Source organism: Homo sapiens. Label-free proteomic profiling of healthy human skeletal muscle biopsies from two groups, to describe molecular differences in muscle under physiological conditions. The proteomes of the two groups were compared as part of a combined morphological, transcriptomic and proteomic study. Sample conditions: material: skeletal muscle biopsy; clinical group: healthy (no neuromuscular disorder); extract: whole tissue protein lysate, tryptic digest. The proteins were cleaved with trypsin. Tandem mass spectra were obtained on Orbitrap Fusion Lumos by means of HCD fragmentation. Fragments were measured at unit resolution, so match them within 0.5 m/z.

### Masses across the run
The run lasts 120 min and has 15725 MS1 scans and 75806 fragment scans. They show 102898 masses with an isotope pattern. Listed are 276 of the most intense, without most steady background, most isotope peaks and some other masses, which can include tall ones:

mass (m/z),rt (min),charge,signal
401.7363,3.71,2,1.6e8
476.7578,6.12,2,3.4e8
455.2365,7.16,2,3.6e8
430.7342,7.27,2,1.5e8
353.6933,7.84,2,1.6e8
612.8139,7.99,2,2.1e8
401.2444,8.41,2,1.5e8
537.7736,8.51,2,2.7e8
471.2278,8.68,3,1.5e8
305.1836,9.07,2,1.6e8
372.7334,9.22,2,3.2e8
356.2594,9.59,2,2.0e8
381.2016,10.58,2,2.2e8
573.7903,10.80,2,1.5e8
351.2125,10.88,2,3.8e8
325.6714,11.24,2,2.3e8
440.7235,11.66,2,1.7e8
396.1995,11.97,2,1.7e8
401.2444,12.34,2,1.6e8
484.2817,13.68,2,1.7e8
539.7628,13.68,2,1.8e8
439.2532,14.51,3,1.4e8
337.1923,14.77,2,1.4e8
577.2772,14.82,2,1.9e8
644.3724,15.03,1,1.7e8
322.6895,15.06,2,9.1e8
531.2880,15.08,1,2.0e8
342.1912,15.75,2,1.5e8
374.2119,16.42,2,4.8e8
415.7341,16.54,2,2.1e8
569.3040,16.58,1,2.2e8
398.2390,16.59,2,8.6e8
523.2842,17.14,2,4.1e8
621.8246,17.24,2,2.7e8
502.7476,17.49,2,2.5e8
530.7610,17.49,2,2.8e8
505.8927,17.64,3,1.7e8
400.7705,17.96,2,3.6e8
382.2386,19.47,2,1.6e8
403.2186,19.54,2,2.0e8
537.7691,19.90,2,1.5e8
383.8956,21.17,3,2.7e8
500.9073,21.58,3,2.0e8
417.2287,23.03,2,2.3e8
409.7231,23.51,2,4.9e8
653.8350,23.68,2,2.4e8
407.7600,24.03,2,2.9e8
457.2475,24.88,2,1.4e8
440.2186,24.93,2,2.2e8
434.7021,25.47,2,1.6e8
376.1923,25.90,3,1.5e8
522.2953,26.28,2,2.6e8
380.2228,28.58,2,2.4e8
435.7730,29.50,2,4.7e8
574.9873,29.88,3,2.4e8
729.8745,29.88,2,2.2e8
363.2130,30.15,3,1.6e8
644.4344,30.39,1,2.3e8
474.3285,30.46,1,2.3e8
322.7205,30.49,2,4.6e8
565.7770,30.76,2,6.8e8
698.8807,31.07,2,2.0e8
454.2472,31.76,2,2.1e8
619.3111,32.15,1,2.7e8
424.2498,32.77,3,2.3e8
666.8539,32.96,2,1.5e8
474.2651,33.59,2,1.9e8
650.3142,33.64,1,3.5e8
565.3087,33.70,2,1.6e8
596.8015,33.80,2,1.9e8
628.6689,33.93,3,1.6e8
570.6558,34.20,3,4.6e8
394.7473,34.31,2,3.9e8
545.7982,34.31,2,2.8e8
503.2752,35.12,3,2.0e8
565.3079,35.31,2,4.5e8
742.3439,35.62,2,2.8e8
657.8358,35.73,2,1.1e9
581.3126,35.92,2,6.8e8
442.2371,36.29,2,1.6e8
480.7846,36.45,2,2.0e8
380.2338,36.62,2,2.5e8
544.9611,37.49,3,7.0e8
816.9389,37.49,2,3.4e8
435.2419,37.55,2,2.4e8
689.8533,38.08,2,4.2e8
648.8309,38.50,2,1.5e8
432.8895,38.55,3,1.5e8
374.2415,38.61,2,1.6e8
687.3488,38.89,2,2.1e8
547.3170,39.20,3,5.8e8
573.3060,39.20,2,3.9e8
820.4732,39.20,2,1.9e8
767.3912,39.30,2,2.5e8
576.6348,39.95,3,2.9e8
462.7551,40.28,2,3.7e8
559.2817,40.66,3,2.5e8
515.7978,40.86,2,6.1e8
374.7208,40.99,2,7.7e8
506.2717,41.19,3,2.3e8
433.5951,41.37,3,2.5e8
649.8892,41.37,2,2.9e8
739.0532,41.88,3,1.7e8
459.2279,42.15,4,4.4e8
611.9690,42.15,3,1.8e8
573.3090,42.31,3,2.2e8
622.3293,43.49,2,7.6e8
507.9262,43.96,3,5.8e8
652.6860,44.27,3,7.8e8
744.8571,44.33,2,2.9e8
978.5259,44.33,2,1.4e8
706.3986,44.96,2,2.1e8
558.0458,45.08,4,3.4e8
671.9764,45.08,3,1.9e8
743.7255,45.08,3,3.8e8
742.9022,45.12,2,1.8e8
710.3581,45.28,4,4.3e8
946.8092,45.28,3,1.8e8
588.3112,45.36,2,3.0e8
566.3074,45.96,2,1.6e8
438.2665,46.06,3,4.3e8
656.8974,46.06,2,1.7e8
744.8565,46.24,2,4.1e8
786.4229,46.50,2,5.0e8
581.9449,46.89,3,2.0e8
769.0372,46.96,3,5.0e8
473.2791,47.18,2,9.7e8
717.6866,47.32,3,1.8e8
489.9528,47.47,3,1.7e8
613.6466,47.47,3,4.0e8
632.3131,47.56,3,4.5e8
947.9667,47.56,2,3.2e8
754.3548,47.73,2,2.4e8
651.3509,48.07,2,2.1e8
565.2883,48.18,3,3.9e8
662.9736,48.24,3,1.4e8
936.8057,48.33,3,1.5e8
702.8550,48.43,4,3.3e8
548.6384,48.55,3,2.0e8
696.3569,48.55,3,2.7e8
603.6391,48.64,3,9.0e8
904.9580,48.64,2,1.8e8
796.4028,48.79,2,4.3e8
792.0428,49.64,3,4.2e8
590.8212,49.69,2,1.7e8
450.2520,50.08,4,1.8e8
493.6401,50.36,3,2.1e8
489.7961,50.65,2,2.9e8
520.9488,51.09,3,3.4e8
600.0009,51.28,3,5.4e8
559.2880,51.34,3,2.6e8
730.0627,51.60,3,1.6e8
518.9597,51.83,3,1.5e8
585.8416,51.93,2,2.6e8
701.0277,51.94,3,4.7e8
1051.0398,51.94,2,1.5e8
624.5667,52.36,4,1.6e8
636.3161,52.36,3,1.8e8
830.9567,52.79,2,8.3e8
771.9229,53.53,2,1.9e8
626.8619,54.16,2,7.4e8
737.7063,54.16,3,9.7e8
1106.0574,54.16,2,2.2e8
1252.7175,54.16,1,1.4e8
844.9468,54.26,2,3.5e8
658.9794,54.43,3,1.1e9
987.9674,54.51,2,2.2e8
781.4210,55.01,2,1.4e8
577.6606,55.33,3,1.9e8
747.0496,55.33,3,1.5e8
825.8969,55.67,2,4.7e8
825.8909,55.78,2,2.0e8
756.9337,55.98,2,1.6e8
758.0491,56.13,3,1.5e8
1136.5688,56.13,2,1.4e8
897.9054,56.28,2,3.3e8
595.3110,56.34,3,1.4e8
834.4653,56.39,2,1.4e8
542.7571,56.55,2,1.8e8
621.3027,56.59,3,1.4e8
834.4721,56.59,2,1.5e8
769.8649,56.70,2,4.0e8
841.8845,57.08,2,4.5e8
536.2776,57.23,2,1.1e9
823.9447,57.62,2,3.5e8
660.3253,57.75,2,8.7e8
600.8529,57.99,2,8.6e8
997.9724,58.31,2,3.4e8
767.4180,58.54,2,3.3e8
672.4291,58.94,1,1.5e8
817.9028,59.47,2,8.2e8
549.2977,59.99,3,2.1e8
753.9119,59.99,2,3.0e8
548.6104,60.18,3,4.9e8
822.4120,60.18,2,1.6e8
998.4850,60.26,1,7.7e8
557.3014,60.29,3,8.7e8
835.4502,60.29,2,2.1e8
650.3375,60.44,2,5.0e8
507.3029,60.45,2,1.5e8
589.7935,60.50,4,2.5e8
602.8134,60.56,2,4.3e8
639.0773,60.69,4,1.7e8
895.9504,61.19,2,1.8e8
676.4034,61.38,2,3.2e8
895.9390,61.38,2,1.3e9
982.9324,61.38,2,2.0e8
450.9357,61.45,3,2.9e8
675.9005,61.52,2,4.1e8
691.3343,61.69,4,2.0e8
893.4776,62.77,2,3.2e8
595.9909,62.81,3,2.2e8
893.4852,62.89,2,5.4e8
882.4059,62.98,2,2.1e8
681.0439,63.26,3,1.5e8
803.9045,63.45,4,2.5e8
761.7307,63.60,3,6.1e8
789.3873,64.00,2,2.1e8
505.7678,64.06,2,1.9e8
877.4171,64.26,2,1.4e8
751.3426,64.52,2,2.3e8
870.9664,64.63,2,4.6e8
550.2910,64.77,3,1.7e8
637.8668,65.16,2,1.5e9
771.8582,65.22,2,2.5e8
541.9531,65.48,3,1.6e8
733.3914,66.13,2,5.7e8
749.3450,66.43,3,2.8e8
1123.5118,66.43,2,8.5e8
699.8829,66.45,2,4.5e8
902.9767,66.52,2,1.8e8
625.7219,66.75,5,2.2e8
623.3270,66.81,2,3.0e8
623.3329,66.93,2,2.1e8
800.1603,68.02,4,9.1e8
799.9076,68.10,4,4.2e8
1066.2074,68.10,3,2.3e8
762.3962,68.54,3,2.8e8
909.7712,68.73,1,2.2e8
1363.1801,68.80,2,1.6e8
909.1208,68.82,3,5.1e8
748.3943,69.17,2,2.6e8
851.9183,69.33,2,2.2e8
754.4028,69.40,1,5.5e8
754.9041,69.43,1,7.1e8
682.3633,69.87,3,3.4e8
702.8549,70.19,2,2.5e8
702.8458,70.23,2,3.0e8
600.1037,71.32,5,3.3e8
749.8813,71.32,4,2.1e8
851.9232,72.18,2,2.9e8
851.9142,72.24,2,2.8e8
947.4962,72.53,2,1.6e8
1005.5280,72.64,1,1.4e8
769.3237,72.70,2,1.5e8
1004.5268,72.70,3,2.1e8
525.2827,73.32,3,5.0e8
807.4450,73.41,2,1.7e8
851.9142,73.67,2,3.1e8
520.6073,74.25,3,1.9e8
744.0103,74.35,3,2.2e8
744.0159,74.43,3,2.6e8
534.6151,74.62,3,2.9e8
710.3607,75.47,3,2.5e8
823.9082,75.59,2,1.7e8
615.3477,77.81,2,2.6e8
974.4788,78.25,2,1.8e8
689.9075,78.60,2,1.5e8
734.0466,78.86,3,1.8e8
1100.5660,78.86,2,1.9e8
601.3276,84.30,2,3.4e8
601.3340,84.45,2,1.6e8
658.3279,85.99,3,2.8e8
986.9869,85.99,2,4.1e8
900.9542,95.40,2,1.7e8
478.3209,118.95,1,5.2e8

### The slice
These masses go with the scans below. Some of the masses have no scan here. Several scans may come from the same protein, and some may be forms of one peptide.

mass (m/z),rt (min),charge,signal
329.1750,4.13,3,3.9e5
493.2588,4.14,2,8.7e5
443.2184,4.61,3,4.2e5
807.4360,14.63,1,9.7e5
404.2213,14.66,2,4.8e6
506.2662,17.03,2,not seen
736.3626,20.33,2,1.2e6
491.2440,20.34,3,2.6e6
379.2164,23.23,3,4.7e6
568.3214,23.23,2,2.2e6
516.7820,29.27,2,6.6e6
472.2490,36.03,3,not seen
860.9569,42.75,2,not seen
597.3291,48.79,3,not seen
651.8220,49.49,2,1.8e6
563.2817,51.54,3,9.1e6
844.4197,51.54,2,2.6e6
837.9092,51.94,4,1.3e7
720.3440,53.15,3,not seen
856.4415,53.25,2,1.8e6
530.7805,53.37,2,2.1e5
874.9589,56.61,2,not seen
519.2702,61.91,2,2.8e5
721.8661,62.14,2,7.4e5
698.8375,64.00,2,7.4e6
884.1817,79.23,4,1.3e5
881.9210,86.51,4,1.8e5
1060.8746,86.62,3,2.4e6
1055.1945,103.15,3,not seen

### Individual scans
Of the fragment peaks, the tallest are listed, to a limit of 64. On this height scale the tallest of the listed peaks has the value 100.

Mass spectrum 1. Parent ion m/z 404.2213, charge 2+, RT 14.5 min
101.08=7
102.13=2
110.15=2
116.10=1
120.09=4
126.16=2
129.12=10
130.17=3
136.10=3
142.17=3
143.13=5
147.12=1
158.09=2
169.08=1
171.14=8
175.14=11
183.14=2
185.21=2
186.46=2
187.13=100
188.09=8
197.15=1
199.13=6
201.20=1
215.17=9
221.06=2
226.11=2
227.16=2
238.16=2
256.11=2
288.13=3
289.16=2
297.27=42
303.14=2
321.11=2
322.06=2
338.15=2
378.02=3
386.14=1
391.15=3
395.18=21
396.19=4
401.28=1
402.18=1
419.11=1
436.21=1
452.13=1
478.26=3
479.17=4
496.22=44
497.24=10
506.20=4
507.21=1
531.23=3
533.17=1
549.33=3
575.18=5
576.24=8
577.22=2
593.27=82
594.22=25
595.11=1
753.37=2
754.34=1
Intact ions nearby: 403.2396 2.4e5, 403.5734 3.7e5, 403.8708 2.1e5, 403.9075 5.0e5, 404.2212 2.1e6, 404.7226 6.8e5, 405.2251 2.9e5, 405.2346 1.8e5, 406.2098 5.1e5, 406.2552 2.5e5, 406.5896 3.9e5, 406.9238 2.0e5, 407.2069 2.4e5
Likeliest peptide: TLPTGYR 99%
Ion assignments:
immonium Y	136.10
y1-NH3	158.09
y1	175.14
a2	187.13
b2	215.17
y5^2+	297.27
y4-H2O	478.26
y4-NH3	479.17
y4	496.22
y4 M+1	497.24
y5-H2O	575.18
y5-NH3	576.24
y5-NH3 M+1	577.22
y5	593.27
y5 M+1	594.22

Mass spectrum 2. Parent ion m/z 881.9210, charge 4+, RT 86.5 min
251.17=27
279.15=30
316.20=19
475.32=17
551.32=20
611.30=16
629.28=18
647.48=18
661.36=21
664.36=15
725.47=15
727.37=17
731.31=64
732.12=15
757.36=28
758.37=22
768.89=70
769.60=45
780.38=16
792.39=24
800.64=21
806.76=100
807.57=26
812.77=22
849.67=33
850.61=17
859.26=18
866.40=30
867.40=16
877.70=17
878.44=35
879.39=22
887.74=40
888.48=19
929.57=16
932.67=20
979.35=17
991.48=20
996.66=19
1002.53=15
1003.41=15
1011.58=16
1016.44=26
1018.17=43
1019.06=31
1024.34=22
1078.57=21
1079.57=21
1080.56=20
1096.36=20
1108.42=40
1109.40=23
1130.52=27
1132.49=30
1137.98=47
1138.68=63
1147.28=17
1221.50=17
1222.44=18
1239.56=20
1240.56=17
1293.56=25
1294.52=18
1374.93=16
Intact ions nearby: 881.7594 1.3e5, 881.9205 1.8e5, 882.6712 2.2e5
Likeliest peptide: MFLQHGC[+47.9847]NEILRPDMLTALYNSHMWSQIK 80% / none of these 20%
Ion assignments:
a2	251.17
b2	279.15
y4	475.32
b10^2+	611.30
a5	629.28
y10^2+	647.48
y5	661.36
y18^3+	731.31
y19^3+	768.89
y6	792.39
y20^3+	806.76
y21^3+	849.67
b22^3+	866.40
precursor-H2O^4+	877.70
y22^3+	887.74
y7	929.57
b8	979.35
y8	1016.44
y17^2+	1018.17
b17^2+	1024.34
y18^2+	1096.36
b9	1108.42
b9 M+1	1109.40
y9	1130.52
b10	1221.50
y10	1293.56
y10 M+1	1294.52

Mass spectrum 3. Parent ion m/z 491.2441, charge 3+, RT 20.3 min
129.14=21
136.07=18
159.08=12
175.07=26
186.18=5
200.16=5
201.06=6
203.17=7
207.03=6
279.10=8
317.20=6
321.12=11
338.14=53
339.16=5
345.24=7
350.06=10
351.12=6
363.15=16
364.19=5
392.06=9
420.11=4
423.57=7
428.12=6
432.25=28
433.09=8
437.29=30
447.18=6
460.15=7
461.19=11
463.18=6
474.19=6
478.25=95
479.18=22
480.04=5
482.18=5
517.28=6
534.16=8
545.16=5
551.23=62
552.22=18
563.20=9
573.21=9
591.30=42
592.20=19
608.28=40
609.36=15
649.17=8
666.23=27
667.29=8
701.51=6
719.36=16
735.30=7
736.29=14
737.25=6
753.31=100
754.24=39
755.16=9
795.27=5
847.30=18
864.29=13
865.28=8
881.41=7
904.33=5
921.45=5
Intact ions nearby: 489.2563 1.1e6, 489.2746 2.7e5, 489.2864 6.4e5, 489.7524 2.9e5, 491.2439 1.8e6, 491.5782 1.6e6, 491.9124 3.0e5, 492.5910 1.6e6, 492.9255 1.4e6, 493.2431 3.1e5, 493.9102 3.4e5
Likeliest peptide: KAYDLQSDNVYR 99%
Ion assignments:
immonium Y	136.07
y1	175.07
b2	200.16
y2-NH3	321.12
y2	338.14
b3-H2O	345.24
b3	363.15
b3 M+1	364.19
y7-H2O^2+	432.25
y3	437.29
b4-H2O	460.15
b8^2+ or b4-NH3	461.19
b4	478.25
b4 M+1	479.18
y4	551.23
y4 M+1	552.22
b5-H2O	573.21
b5	591.30
b5 M+1	592.20
y5	666.23
y5 M+1	667.29
b6	719.36
y6-H2O	735.30
y6-NH3	736.29
y6-NH3 M+1	737.25
y6	753.31
y6 M+1	754.24
y7	881.41
b8-NH3	904.33
b8	921.45

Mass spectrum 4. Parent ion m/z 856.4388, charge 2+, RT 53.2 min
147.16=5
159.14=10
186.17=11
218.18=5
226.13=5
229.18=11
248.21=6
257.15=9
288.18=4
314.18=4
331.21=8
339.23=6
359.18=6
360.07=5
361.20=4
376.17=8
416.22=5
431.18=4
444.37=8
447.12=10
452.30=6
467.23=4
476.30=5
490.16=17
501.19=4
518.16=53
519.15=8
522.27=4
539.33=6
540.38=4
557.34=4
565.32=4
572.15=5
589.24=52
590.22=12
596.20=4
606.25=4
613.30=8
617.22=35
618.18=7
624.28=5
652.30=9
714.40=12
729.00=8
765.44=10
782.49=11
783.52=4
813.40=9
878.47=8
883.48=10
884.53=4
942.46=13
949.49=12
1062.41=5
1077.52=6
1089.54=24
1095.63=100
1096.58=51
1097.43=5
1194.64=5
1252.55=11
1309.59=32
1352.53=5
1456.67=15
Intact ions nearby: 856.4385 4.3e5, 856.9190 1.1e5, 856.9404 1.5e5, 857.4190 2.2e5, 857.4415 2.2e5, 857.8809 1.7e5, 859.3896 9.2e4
Likeliest peptide: GTC[+47.9847]HAVPDTPQILLAK 85% / none of these 15%
Ion assignments:
y1	147.16
b2	159.14
y2	218.18
y3-NH3	314.18
y3	331.21
y4	444.37
b4	447.12
a5	490.16
b5	518.16
b5 M+1	519.15
y5	557.34
a6	589.24
b6	617.22
b6 M+1	618.18
b7	714.40
y7-NH3	765.44
y7	782.49
y7 M+1	783.52
y8	883.48
y8 M+1	884.53
y10	1095.63
y10 M+1	1096.58
y11	1194.64

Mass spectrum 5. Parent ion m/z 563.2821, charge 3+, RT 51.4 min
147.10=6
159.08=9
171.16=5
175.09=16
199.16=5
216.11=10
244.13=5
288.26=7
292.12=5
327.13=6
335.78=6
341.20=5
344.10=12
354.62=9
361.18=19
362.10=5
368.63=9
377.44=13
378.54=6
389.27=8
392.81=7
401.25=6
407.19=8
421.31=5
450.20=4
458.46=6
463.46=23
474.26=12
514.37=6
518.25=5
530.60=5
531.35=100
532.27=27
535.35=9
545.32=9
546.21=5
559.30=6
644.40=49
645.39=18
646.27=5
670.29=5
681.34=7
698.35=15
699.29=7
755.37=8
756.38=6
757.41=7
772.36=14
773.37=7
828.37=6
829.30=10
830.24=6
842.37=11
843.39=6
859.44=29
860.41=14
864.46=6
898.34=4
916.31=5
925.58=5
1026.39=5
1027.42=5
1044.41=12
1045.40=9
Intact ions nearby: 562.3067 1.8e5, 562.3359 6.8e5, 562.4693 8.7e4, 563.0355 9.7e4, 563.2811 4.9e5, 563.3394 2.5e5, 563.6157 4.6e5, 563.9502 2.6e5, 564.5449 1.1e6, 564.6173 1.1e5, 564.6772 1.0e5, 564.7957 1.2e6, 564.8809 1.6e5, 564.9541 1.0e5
Likeliest peptide: YKENYMSQLGIWR 99%
Ion assignments:
immonium W	159.08
y1	175.09
b2	292.12
y2-NH3	344.10
y2	361.18
y2 M+1	362.10
y3	474.26
b4-NH3	518.25
y4	531.35
y4 M+1	532.27
b4	535.35
y5	644.40
y5 M+1	645.39
a5	670.29
b5-NH3	681.34
b5	698.35
b5 M+1	699.29
y6-NH3	755.37
b12^2+	757.41
y6	772.36
y6 M+1	773.37
b6	829.30
b6 M+1	830.24
y7	859.44
y7 M+1	860.41
b7-H2O	898.34
b7	916.31
b8-H2O	1026.39
b8	1044.41
b8 M+1	1045.40

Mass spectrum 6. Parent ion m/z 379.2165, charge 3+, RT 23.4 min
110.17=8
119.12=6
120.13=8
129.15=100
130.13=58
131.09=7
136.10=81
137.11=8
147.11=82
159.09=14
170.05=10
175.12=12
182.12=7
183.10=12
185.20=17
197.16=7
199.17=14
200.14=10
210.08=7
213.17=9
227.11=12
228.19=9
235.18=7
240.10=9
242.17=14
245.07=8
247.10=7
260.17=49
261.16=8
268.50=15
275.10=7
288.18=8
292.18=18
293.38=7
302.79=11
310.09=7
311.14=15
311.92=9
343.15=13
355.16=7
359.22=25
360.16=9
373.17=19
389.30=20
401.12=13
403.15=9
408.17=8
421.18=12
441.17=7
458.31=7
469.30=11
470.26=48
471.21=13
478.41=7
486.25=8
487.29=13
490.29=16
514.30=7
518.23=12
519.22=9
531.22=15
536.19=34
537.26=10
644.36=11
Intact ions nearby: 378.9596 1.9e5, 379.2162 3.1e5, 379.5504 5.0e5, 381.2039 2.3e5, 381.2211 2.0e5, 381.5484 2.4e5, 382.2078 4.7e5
Likeliest peptide: YKEDLQVLK 99%
Ion assignments:
y1-H2O	129.15
immonium Y	136.10
y1	147.11
y2-H2O	242.17
y2	260.17
b4^2+	268.50
b2-NH3	275.10
b2	292.18
y3	359.22
b6^2+	389.30
b3-H2O	403.15
b3	421.18
y4	487.29
b4-H2O	518.23
b4	536.19
b4 M+1	537.26

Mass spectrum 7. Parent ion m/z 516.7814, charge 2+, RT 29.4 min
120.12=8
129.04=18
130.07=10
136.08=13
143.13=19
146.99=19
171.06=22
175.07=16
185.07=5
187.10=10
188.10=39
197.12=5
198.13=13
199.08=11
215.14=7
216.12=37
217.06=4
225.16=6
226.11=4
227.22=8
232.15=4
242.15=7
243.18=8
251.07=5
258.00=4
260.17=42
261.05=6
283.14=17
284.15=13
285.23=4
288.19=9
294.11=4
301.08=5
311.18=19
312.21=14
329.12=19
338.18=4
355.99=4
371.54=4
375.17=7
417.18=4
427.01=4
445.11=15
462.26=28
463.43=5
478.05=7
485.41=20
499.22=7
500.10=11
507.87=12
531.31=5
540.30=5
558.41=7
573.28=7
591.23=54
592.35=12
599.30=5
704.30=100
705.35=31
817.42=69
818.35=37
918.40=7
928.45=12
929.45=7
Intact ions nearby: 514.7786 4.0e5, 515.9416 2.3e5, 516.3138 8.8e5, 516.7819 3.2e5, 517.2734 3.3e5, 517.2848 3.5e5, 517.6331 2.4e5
Likeliest peptide: NTLIESDLK 99%
Ion assignments:
y1-H2O	129.04
y1	146.99
a2	188.10
b2-H2O	198.13
b2	216.12
y2-H2O	242.15
y2-NH3	243.18
y2	260.17
a3	301.08
b3-H2O	311.18
b3	329.12
y3	375.17
y4-NH3	445.11
y4	462.26
y4 M+1	463.43
precursor-H2O^2+	507.87
y5-H2O	573.28
y5	591.23
y5 M+1	592.35
y6	704.30
y6 M+1	705.35
y7	817.42
y7 M+1	818.35
y8	918.40

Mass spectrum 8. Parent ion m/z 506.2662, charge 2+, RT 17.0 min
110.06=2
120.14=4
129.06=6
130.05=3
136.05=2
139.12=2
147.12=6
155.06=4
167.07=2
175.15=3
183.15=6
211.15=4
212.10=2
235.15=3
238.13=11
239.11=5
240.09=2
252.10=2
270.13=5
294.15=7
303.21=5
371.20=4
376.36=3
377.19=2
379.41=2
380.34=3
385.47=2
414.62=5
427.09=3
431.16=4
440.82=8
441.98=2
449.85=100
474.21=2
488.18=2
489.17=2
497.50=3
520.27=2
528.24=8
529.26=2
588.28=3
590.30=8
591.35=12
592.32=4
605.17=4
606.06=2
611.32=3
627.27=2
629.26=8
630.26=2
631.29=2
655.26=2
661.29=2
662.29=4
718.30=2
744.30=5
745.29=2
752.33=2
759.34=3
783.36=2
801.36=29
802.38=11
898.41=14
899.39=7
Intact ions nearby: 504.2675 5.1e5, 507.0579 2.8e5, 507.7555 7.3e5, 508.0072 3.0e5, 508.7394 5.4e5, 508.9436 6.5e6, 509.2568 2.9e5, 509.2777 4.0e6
Likeliest peptide: LPGDTPHFK 99%
Ion assignments:
immonium H	110.06
immonium F	120.14
y1-H2O	129.06
y1	147.12
a2	183.15
b2	211.15
y2	294.15
y3	431.16
y8-H2O^2+	440.82
y8^2+	449.85
y4	528.24
y4 M+1	529.26
y5-H2O	611.32
y5	629.26
y5 M+1	630.26
b7	718.30
y6	744.30
y6 M+1	745.29
y7-H2O	783.36
y7	801.36
y7 M+1	802.38
y8	898.41
y8 M+1	899.39

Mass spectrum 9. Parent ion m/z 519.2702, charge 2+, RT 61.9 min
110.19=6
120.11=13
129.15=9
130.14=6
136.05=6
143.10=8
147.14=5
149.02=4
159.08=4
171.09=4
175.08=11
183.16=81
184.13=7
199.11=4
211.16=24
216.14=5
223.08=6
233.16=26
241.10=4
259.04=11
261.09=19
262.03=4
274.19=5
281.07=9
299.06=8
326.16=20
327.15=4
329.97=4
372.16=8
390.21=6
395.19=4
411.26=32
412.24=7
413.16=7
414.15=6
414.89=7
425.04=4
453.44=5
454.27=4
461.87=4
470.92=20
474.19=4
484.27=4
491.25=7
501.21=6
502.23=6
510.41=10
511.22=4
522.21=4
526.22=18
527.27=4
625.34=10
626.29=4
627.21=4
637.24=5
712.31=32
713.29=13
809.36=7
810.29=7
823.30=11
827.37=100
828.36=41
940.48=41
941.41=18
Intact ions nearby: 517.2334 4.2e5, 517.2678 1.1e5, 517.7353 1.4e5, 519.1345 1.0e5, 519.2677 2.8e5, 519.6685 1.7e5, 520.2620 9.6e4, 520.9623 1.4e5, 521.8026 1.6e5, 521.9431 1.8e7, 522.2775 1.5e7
Likeliest peptide: PLDSVDHVR 99%
Ion assignments:
immonium H	110.19
y1	175.08
a2	183.16
b2	211.16
y2	274.19
b3	326.16
b4-H2O	395.19
y3	411.26
y3 M+1	412.24
b4	413.16
y8^2+	470.92
a5	484.27
precursor-H2O^2+	510.41
y4	526.22
y4 M+1	527.27
y5	625.34
y5 M+1	626.29
b6	627.21
y6	712.31
y6 M+1	713.29
y7-H2O	809.36
y7-NH3	810.29
y7	827.37
y7 M+1	828.36
y8	940.48
y8 M+1	941.41

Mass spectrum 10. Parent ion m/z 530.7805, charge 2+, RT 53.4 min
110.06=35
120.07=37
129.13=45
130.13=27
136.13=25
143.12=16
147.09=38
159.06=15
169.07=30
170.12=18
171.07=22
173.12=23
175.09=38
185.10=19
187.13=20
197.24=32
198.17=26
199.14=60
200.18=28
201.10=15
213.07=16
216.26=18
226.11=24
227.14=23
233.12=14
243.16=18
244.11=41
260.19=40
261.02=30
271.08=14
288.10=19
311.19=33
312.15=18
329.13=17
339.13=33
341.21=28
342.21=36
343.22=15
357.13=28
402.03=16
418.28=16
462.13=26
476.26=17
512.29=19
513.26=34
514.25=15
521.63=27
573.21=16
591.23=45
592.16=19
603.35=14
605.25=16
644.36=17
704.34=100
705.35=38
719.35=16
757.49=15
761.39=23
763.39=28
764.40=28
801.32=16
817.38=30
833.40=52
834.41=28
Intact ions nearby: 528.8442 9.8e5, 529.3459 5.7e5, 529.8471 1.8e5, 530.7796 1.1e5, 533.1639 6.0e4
Relative to scan 7, this peptide measures about 28.00 Da heavier. The peaks in common include that scan's y1, y2, y4, y5, y6 and y7. Shifted by that mass: that scan's b2 to 244.11, b3 to 357.13.
Likeliest peptide: [+27.9949]-NTLIESDLK 85% / none of these 15%
Ion assignments:
y1-H2O	129.13
b1	143.12
y1	147.09
b2-H2O	226.11
y2-NH3	243.16
b2	244.11
y2	260.19
a3	329.13
b3-H2O	339.13
b3	357.13
y4	462.13
precursor-H2O^2+	521.63
y5-H2O	573.21
y5	591.23
y5 M+1	592.16
y6	704.34
y6 M+1	705.35
b7	801.32
y7	817.38

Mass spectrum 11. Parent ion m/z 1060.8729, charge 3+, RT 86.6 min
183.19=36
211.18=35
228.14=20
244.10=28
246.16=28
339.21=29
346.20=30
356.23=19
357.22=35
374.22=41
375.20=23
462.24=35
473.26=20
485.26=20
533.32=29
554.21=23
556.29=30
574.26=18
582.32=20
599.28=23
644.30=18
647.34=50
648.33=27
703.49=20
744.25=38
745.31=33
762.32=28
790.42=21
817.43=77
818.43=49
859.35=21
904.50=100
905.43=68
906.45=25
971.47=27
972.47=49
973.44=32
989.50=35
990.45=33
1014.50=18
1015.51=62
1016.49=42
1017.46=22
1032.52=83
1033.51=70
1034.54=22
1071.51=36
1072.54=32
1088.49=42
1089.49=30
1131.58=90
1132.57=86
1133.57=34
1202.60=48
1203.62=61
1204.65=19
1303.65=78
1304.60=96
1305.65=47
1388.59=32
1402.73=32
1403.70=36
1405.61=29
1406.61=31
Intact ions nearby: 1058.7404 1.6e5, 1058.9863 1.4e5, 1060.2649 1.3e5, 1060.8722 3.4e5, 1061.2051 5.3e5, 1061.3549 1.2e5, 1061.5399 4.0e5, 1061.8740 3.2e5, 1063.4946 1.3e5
Likeliest peptide: ENLQNYNLVTDTPLYVTAVQSGINASEVK 99%
Ion assignments:
y2-H2O	228.14
b2	244.10
y2	246.16
b3-H2O	339.21
b3	357.22
y3	375.20
y4	462.24
b4	485.26
y5	533.32
b5-NH3	582.32
b5	599.28
y6	647.34
y6 M+1	648.33
b12^2+	703.49
b6	762.32
y8	817.43
y8 M+1	818.43
b7-NH3	859.35
y9	904.50
y9 M+1	905.43
b8-H2O	971.47
b8-NH3	972.47
b8-NH3 M+1	973.44
b8	989.50
y10-H2O	1014.50
y10	1032.52
b9-NH3	1071.51
b9	1088.49
b9 M+1	1089.49
y11	1131.58
y12	1202.60
y13	1303.65
b11	1304.60
b11 M+1	1305.65
b12-NH3	1388.59
y14	1402.73
b26^2+	1403.70
b12	1405.61
b12 M+1	1406.61

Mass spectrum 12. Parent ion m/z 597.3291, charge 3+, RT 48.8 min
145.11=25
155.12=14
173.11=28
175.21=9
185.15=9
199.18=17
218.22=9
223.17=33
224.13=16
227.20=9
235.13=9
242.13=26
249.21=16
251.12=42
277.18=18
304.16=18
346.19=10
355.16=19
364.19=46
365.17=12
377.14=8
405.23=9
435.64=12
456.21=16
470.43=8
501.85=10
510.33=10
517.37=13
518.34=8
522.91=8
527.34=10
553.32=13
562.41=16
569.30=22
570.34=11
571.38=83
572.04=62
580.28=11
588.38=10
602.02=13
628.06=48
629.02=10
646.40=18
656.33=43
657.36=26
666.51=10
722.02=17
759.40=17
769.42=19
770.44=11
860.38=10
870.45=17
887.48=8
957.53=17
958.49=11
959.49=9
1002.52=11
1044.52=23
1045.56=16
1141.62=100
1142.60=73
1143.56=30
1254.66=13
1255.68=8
Likeliest peptide: ATSYILPSSTLSLTHAK 99%
Ion assignments:
a2	145.11
b2-H2O	155.12
b2	173.11
y2	218.22
b3-H2O	242.13
y3	355.16
b4-H2O	405.23
y8^2+	435.64
y4	456.21
y9-H2O^2+	470.43
y10^2+	522.91
y11-H2O^2+	562.41
y5	569.30
y11^2+	571.38
y12^2+	628.06
y6	656.33
y7	769.42
y7 M+1	770.44
y8	870.45
y9	957.53
y9 M+1	958.49
y10	1044.52
y10 M+1	1045.56
y11	1141.62
y11 M+1	1142.60
y12	1254.66
y12 M+1	1255.68

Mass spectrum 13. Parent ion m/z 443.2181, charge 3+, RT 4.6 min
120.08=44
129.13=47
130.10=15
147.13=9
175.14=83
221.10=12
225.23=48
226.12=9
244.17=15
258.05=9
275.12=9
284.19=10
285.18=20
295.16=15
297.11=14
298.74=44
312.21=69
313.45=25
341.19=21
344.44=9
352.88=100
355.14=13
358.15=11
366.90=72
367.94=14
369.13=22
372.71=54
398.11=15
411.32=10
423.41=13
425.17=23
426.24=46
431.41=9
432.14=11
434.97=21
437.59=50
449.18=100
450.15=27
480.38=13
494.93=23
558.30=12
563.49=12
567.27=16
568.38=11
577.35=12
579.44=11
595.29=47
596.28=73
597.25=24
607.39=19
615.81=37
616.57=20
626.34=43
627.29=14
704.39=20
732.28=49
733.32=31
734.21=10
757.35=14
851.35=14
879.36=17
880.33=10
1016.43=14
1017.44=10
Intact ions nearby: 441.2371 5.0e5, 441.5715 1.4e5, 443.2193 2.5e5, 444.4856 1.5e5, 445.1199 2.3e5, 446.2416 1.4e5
Likeliest peptide: PDRPEHFHHR 99%
Ion assignments:
immonium F	120.08
y1	175.14
y3^2+	225.23
y2-NH3	295.16
y2	312.21
a3	341.19
b6^2+	366.90
b3	369.13
y8^3+	372.71
y3-NH3 or y6^2+	432.14
y3	449.18
y3 M+1	450.15
y7^2+	480.38
y8^2+	558.30
b9^2+	577.35
b5	595.29
y4	596.28
y4 M+1	597.25
y9^2+	615.81
b6	732.28
b7	879.36
b7 M+1	880.33
b8	1016.43
b8 M+1	1017.44

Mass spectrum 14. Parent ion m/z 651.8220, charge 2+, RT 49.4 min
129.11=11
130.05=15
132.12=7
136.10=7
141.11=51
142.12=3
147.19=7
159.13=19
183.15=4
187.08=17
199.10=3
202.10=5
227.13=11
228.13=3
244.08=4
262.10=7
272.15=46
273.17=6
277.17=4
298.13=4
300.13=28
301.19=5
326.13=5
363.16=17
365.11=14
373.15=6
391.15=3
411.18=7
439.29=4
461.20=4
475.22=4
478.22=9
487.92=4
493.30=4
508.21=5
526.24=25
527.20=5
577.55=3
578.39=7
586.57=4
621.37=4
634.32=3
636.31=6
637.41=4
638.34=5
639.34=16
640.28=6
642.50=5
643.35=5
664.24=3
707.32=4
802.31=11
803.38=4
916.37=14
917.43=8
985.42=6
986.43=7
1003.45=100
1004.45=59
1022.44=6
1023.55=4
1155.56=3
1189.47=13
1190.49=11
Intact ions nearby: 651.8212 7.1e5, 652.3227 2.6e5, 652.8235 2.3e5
Likeliest peptide: LWSNYLYTDK 99%
Ion assignments:
y1-H2O	129.11
y1-NH3	130.05
immonium Y	136.10
y1	147.19
immonium W	159.13
y2-H2O	244.08
y2	262.10
a2	272.15
b2	300.13
y3	363.16
y4-H2O	508.21
y4	526.24
y4 M+1	527.20
y5-H2O	621.37
a5	636.31
y5	639.34
y5 M+1	640.28
b5	664.24
y6	802.31
y6 M+1	803.38
y7	916.37
y7 M+1	917.43
y8-H2O	985.42
y8-NH3	986.43
y8	1003.45
y8 M+1	1004.45
y9	1189.47
y9 M+1	1190.49

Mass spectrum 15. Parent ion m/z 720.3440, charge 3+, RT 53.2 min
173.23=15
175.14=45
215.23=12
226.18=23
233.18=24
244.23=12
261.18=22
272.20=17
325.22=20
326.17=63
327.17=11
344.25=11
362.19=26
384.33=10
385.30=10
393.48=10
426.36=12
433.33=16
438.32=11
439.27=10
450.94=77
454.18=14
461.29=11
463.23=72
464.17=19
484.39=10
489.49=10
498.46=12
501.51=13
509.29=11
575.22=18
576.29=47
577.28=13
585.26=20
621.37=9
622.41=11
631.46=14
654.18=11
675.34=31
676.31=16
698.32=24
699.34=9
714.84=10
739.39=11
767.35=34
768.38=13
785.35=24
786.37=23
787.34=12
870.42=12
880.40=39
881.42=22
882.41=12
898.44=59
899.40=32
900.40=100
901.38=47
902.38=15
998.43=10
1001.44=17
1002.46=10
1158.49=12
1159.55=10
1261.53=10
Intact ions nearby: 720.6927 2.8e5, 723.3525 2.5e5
Likeliest peptide: MQGHMISLPYTPQVIHC[+47.9847]R 90%
Ion assignments:
y1	175.14
y2	326.17
y7^2+	450.94
b4	454.18
y3	463.23
y3 M+1	464.17
b9-H2O^2+	489.49
b9^2+	498.46
y8^2+	501.51
y4	576.29
y4 M+1	577.28
b5	585.26
b11-H2O^2+	621.37
y10^2+	631.46
y5	675.34
y5 M+1	676.31
b6	698.32
b6 M+1	699.34
b7-H2O	767.35
b7-H2O M+1	768.38
b7	785.35
a8	870.42
b8-H2O	880.40
b8	898.44
b8 M+1	899.40
y7	900.40
y7 M+1	901.38
y8	1001.44
y8 M+1	1002.46
b10	1158.49
b10 M+1	1159.55
y10	1261.53

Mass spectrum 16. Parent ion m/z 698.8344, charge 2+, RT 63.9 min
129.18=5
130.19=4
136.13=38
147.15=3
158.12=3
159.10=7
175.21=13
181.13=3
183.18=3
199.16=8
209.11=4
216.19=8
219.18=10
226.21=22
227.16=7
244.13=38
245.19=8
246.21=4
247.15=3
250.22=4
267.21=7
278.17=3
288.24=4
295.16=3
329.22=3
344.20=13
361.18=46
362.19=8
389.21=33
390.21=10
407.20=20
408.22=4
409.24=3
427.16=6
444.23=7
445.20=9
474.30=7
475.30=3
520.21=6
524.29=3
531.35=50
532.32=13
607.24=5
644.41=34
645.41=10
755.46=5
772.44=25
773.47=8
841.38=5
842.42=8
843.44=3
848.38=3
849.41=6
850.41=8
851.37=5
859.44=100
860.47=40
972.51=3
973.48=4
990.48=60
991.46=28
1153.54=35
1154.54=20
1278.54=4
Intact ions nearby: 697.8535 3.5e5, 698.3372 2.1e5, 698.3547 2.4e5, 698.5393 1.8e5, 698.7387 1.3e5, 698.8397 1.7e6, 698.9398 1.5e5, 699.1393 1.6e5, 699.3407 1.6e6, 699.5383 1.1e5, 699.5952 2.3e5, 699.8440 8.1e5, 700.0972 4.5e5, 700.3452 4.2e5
Compared with scan 5, the neutral mass is about 291.17 Da lighter. Shared peaks include that scan's y1, y2, y3, y4, y5, y6 and y7. Shifted by that mass: scan 5's b4 to 244.13 (b2 here), b5 to 407.20 (b3 here).
Likeliest peptide: ENYMSQLGIWR 99%
Ion assignments:
immonium Y	136.13
y1-NH3	158.12
immonium W	159.10
y1	175.21
a2	216.19
b2-H2O	226.21
b2	244.13
y2-NH3	344.20
y2	361.18
y2 M+1	362.19
b3-H2O	389.21
b3	407.20
b3 M+1	408.22
y3	474.30
b4-H2O	520.21
y4	531.35
y4 M+1	532.32
b5-H2O	607.24
y5	644.41
y5 M+1	645.41
y6-NH3	755.46
y6	772.44
y6 M+1	773.47
y7-H2O	841.38
y7-NH3	842.42
y7-NH3 M+1	843.44
b7-H2O	848.38
b7-NH3	849.41
y7	859.44
y7 M+1	860.47
y8-H2O	972.51
y8-NH3	973.48
y8	990.48
y8 M+1	991.46
y9	1153.54
y9 M+1	1154.54

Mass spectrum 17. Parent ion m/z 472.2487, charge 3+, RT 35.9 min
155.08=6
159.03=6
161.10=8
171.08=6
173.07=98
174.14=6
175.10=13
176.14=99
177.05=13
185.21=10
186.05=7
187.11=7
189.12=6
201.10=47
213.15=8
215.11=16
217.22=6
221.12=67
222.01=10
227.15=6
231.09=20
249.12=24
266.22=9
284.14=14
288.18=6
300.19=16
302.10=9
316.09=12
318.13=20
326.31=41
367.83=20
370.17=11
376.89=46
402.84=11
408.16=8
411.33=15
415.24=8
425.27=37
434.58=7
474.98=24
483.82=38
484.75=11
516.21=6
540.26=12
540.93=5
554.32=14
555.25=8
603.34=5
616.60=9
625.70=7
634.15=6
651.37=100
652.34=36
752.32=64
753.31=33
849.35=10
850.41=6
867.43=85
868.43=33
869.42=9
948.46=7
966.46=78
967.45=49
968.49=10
Likeliest peptide: FTSIVDTPEHLR 99%
Ion assignments:
y1	175.10
y3^2+	213.15
a2	221.12
b2-H2O	231.09
b2	249.12
y2	288.18
b3-H2O	318.13
y5^2+	326.31
y6-H2O^2+	367.83
y6^2+	376.89
y3-NH3	408.16
y3	425.27
y8-H2O^2+	474.98
y8^2+	483.82
y9^2+	540.26
y4	554.32
y5	651.37
y5 M+1	652.34
y6	752.32
y6 M+1	753.31
y7	867.43
y7 M+1	868.43
y8-H2O	948.46
y8	966.46
y8 M+1	967.45

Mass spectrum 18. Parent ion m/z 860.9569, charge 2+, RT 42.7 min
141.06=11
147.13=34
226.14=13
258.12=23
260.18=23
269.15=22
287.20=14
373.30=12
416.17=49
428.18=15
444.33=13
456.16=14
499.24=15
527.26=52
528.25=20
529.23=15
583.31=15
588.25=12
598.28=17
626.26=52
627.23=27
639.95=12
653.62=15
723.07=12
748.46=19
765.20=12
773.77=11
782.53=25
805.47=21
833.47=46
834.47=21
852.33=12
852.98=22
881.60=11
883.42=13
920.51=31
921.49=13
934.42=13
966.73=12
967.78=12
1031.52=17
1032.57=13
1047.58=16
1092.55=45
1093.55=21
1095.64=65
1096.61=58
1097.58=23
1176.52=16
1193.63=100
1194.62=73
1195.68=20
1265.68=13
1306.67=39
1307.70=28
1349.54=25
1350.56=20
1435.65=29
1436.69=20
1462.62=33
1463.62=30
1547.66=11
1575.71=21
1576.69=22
Against scan 4, this peptide measures about 9.04 Da heavier. The peaks in common include that scan's y1, y4, y7, y8 and y10. Moved by the same mass: scan 4's b4 to 456.16, b5 to 527.26, b6 to 626.26.
Likeliest peptide: GTC[+57.0215]HAVPDTPQILLAK 99%
Ion assignments:
b2-H2O	141.06
y1	147.13
a4	428.18
y4	444.33
b4	456.16
a5	499.24
b5	527.26
b5 M+1	528.25
a6	598.28
b6	626.26
b6 M+1	627.23
y7	782.53
y8	883.42
y10	1095.64
y12	1265.68

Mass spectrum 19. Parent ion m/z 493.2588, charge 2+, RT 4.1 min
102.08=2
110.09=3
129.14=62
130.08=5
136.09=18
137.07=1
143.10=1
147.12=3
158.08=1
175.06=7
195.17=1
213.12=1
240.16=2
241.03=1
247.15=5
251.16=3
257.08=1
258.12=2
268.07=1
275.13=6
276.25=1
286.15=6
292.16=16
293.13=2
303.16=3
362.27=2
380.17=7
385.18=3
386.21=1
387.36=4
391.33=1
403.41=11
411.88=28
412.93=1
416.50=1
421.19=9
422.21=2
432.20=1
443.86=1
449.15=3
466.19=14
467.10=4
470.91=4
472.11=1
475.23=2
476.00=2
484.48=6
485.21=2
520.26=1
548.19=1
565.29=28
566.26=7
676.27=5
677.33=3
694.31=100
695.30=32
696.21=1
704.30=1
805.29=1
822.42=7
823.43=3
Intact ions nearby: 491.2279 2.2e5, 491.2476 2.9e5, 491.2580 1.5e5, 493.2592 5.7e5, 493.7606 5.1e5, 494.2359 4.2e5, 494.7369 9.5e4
Likeliest peptide: YKEVYQR 99%
Ion assignments:
y1	175.06
b2-NH3	275.13
y2-NH3	286.15
b2	292.16
y2	303.16
y6^2+	411.88
b3	421.19
b3 M+1	422.21
y3-NH3	449.15
y3	466.19
y3 M+1	467.10
y4	565.29
y4 M+1	566.26
y5-H2O	676.27
y5	694.31
y5 M+1	695.30
y6	822.42
y6 M+1	823.43

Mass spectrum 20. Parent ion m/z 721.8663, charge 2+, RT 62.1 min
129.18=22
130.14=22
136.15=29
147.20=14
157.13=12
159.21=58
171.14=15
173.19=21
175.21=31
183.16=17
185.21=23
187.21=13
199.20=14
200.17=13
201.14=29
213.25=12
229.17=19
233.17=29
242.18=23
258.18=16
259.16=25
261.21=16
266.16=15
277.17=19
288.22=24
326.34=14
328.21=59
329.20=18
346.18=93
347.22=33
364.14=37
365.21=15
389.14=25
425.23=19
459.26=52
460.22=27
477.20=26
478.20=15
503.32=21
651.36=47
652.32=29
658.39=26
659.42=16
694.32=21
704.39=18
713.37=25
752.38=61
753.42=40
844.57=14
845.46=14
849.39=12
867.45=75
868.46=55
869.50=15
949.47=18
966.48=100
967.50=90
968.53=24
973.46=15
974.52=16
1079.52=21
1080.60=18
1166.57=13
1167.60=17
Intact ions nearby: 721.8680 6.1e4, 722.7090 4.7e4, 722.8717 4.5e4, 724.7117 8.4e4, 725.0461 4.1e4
Against scan 17, this peptide measures about 27.99 Da heavier. Recurring here: scan 17's y1, y2, y3, y5, y6, y7 and y8. Shifted by that mass: that scan's b2 to 277.17.
Likeliest peptide: [+27.9949]-FTSIVDTPEHLR 75% / FT[+27.9949]SIVDTPEHLR 5% / none of these 20%
Positional isomers that this scan does not fully resolve.
Ion assignments (best match):
y1-H2O	157.13
y1	175.21
b2-H2O	259.16
b2	277.17
y2	288.22
b3-H2O	346.18
b3	364.14
y3	425.23
b4-H2O	459.26
b4	477.20
y5	651.36
y6	752.38
y7-H2O	849.39
y7	867.45
y8-NH3	949.47
y8	966.48
y9	1079.52
y9 M+1	1080.60
y10	1166.57

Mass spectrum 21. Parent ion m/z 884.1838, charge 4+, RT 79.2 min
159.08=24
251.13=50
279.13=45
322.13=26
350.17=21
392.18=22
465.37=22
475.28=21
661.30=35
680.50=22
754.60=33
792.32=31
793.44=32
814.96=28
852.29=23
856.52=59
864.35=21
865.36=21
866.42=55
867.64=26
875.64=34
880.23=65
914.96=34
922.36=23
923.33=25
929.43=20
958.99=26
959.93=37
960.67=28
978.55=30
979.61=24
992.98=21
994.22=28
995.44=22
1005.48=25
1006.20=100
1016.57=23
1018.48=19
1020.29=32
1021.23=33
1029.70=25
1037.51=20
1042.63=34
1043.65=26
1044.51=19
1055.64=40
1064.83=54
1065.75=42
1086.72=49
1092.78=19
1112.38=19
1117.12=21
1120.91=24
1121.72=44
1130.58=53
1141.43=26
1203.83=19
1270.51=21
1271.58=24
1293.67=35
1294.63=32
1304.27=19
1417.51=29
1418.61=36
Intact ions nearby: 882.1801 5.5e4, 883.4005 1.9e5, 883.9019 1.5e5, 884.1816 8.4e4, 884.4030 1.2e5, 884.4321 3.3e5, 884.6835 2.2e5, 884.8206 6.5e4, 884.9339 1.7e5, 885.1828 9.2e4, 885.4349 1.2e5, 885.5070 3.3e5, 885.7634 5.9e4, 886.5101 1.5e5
Likeliest peptide: MFLQHGC[+57.0215]NEILRPDMLTALYNSHMWSQIK 99%
Ion assignments:
immonium W	159.08
a2	251.13
b2	279.13
b3	392.18
y7^2+	465.37
y4	475.28
y5	661.30
y6	792.32
b14^2+	856.52
b23^3+	914.96
b15^2+	922.36
y7	929.43
y24^3+	959.93
b16^2+	978.55
y8	1016.57
y17^2+	1018.48
b18-H2O^2+	1055.64
b18^2+	1064.83
b19^2+	1120.91
y9	1130.58
y10	1293.67
y10 M+1	1294.63

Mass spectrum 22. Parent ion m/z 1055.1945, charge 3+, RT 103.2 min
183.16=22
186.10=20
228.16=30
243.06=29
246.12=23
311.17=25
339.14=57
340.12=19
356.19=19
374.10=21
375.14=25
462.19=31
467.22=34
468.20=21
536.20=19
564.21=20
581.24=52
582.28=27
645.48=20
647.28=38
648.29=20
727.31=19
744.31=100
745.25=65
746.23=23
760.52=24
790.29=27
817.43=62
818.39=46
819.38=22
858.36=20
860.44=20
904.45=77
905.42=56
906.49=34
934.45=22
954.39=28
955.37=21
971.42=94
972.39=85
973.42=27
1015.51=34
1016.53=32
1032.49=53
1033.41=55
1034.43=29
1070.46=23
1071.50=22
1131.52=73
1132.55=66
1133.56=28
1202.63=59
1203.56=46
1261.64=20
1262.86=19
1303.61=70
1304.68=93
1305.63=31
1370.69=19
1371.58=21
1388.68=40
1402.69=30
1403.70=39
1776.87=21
Likeliest peptide: ENLQN[-17.0265]YNLVTDTPLYVTAVQSGINASEVK 40% / ENLQNYN[-17.0265]LVTDTPLYVTAVQSGINASEVK 20% / none of these 40%
Positional isomers that this scan does not fully resolve.
Ion assignments (best match):
y2-H2O	228.16
b4^2+	243.06
y2	246.12
b3-H2O	339.14
y3	375.14
y4	462.19
b4-H2O	467.22
b9^2+	536.20
b5-H2O	564.21
y6	647.28
y6 M+1	648.29
b6-H2O	727.31
y7	760.52
y8	817.43
y9	904.45
y9 M+1	905.42
b8-H2O	954.39
y10-NH3	1015.51
y10	1032.49
y11	1131.52
y11 M+1	1132.55
y12	1202.63
y12 M+1	1203.56
y13	1303.61
b12-NH3	1371.58
b12	1388.68
y14	1402.69

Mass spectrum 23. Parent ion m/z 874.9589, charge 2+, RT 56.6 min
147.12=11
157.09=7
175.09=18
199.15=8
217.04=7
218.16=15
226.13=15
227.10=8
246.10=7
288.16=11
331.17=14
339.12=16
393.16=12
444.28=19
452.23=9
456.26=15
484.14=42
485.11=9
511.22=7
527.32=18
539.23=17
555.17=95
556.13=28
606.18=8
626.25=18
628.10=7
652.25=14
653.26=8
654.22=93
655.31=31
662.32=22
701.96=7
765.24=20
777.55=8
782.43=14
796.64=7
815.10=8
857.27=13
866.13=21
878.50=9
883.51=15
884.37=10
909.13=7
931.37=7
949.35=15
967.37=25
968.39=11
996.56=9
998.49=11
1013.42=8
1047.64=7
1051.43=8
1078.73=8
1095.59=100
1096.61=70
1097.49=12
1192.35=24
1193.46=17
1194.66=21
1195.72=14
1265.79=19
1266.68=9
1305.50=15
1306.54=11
Relative to scan 18, this peptide measures about 28.00 Da heavier. Shared peaks include scan 18's y1, y4, y7, y8, y10 and y12. Shifted by that mass: scan 18's b4 to 484.14, b5 to 555.17, b6 to 654.22.
Likeliest peptide: [+27.9949]-GTC[+57.0215]HAVPDTPQILLAK 85% / none of these 15%
Ion assignments:
y1	147.12
y2	218.16
y3	331.17
y4	444.28
b4	484.14
b4 M+1	485.11
b5	555.17
b5 M+1	556.13
a6	626.25
b6	654.22
b6 M+1	655.31
y13^2+	701.96
y7	782.43
precursor-H2O^2+	866.13
y8	883.51
y8 M+1	884.37
b9-H2O	949.35
b9	967.37
b9 M+1	968.39
y9	998.49
y10	1095.59
y10 M+1	1096.61
b11	1192.35
b11 M+1	1193.46
y11	1194.66
y11 M+1	1195.72
y12	1265.79
y12 M+1	1266.68
b12	1305.50
b12 M+1	1306.54

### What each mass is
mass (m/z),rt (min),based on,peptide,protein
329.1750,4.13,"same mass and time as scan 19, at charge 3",YKEVYQR,NEB
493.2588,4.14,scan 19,YKEVYQR,NEB
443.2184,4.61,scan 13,PDRPEHFHHR,NEB
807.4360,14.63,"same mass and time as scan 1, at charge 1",TLPTGYR,NEB
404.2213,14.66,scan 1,TLPTGYR,NEB
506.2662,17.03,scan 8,LPGDTPHFK,NEB
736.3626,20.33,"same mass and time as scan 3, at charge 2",KAYDLQSDNVYR,NEB
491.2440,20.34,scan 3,KAYDLQSDNVYR,NEB
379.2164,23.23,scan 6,YKEDLQVLK,NEB
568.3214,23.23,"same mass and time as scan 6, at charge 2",YKEDLQVLK,NEB
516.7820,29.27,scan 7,NTLIESDLK,NEB
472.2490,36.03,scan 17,FTSIVDTPEHLR,NEB
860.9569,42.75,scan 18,GTC[+57.0215]HAVPDTPQILLAK,NEB
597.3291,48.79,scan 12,ATSYILPSSTLSLTHAK,NEB
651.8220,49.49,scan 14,LWSNYLYTDK,NEB
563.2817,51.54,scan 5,YKENYMSQLGIWR,NEB
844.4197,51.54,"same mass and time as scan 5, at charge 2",YKENYMSQLGIWR,NEB
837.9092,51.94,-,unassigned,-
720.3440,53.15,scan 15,MQGHMISLPYTPQVIHC[+47.9847]R,NEB
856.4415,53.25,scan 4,GTC[+47.9847]HAVPDTPQILLAK,NEB
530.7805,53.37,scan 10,[+27.9949]-NTLIESDLK,NEB
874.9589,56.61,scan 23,[+27.9949]-GTC[+57.0215]HAVPDTPQILLAK,NEB
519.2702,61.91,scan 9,PLDSVDHVR,NEB
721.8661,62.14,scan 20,[+27.9949]-FTSIVDTPEHLR (site uncertain),NEB
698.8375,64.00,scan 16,ENYMSQLGIWR,NEB
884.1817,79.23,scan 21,MFLQHGC[+57.0215]NEILRPDMLTALYNSHMWSQIK,NEB
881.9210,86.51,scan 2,MFLQHGC[+47.9847]NEILRPDMLTALYNSHMWSQIK (uncertain),"NEB, if the peptide is right"
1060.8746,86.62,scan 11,ENLQNYNLVTDTPLYVTAVQSGINASEVK,NEB
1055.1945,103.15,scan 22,ENLQN[-17.0265]YNLVTDTPLYVTAVQSGINASEVK (only a guess),"NEB, if the peptide is right"

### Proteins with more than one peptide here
- Scans 1, 3, 4, 5, 6, 7, 8, 9, 10, 11, 12, 13, 14, 15, 16, 17, 18, 19, 20, 21 and 23: 17 peptides of Nebulin (NEB, P20929). These scans cover residues 6045-6056, 6069-6077, 6341-6369, 6414-6430, 6657-6672, 6764-6781, 6792-6800, 6821-6830, 7002-7014, 7017-7026, 7113-7141, 7153-7164, 7213-7219, 7309-7317 and 7327-7342 of its 8525 residues. Scans 2 and 22 may belong here too.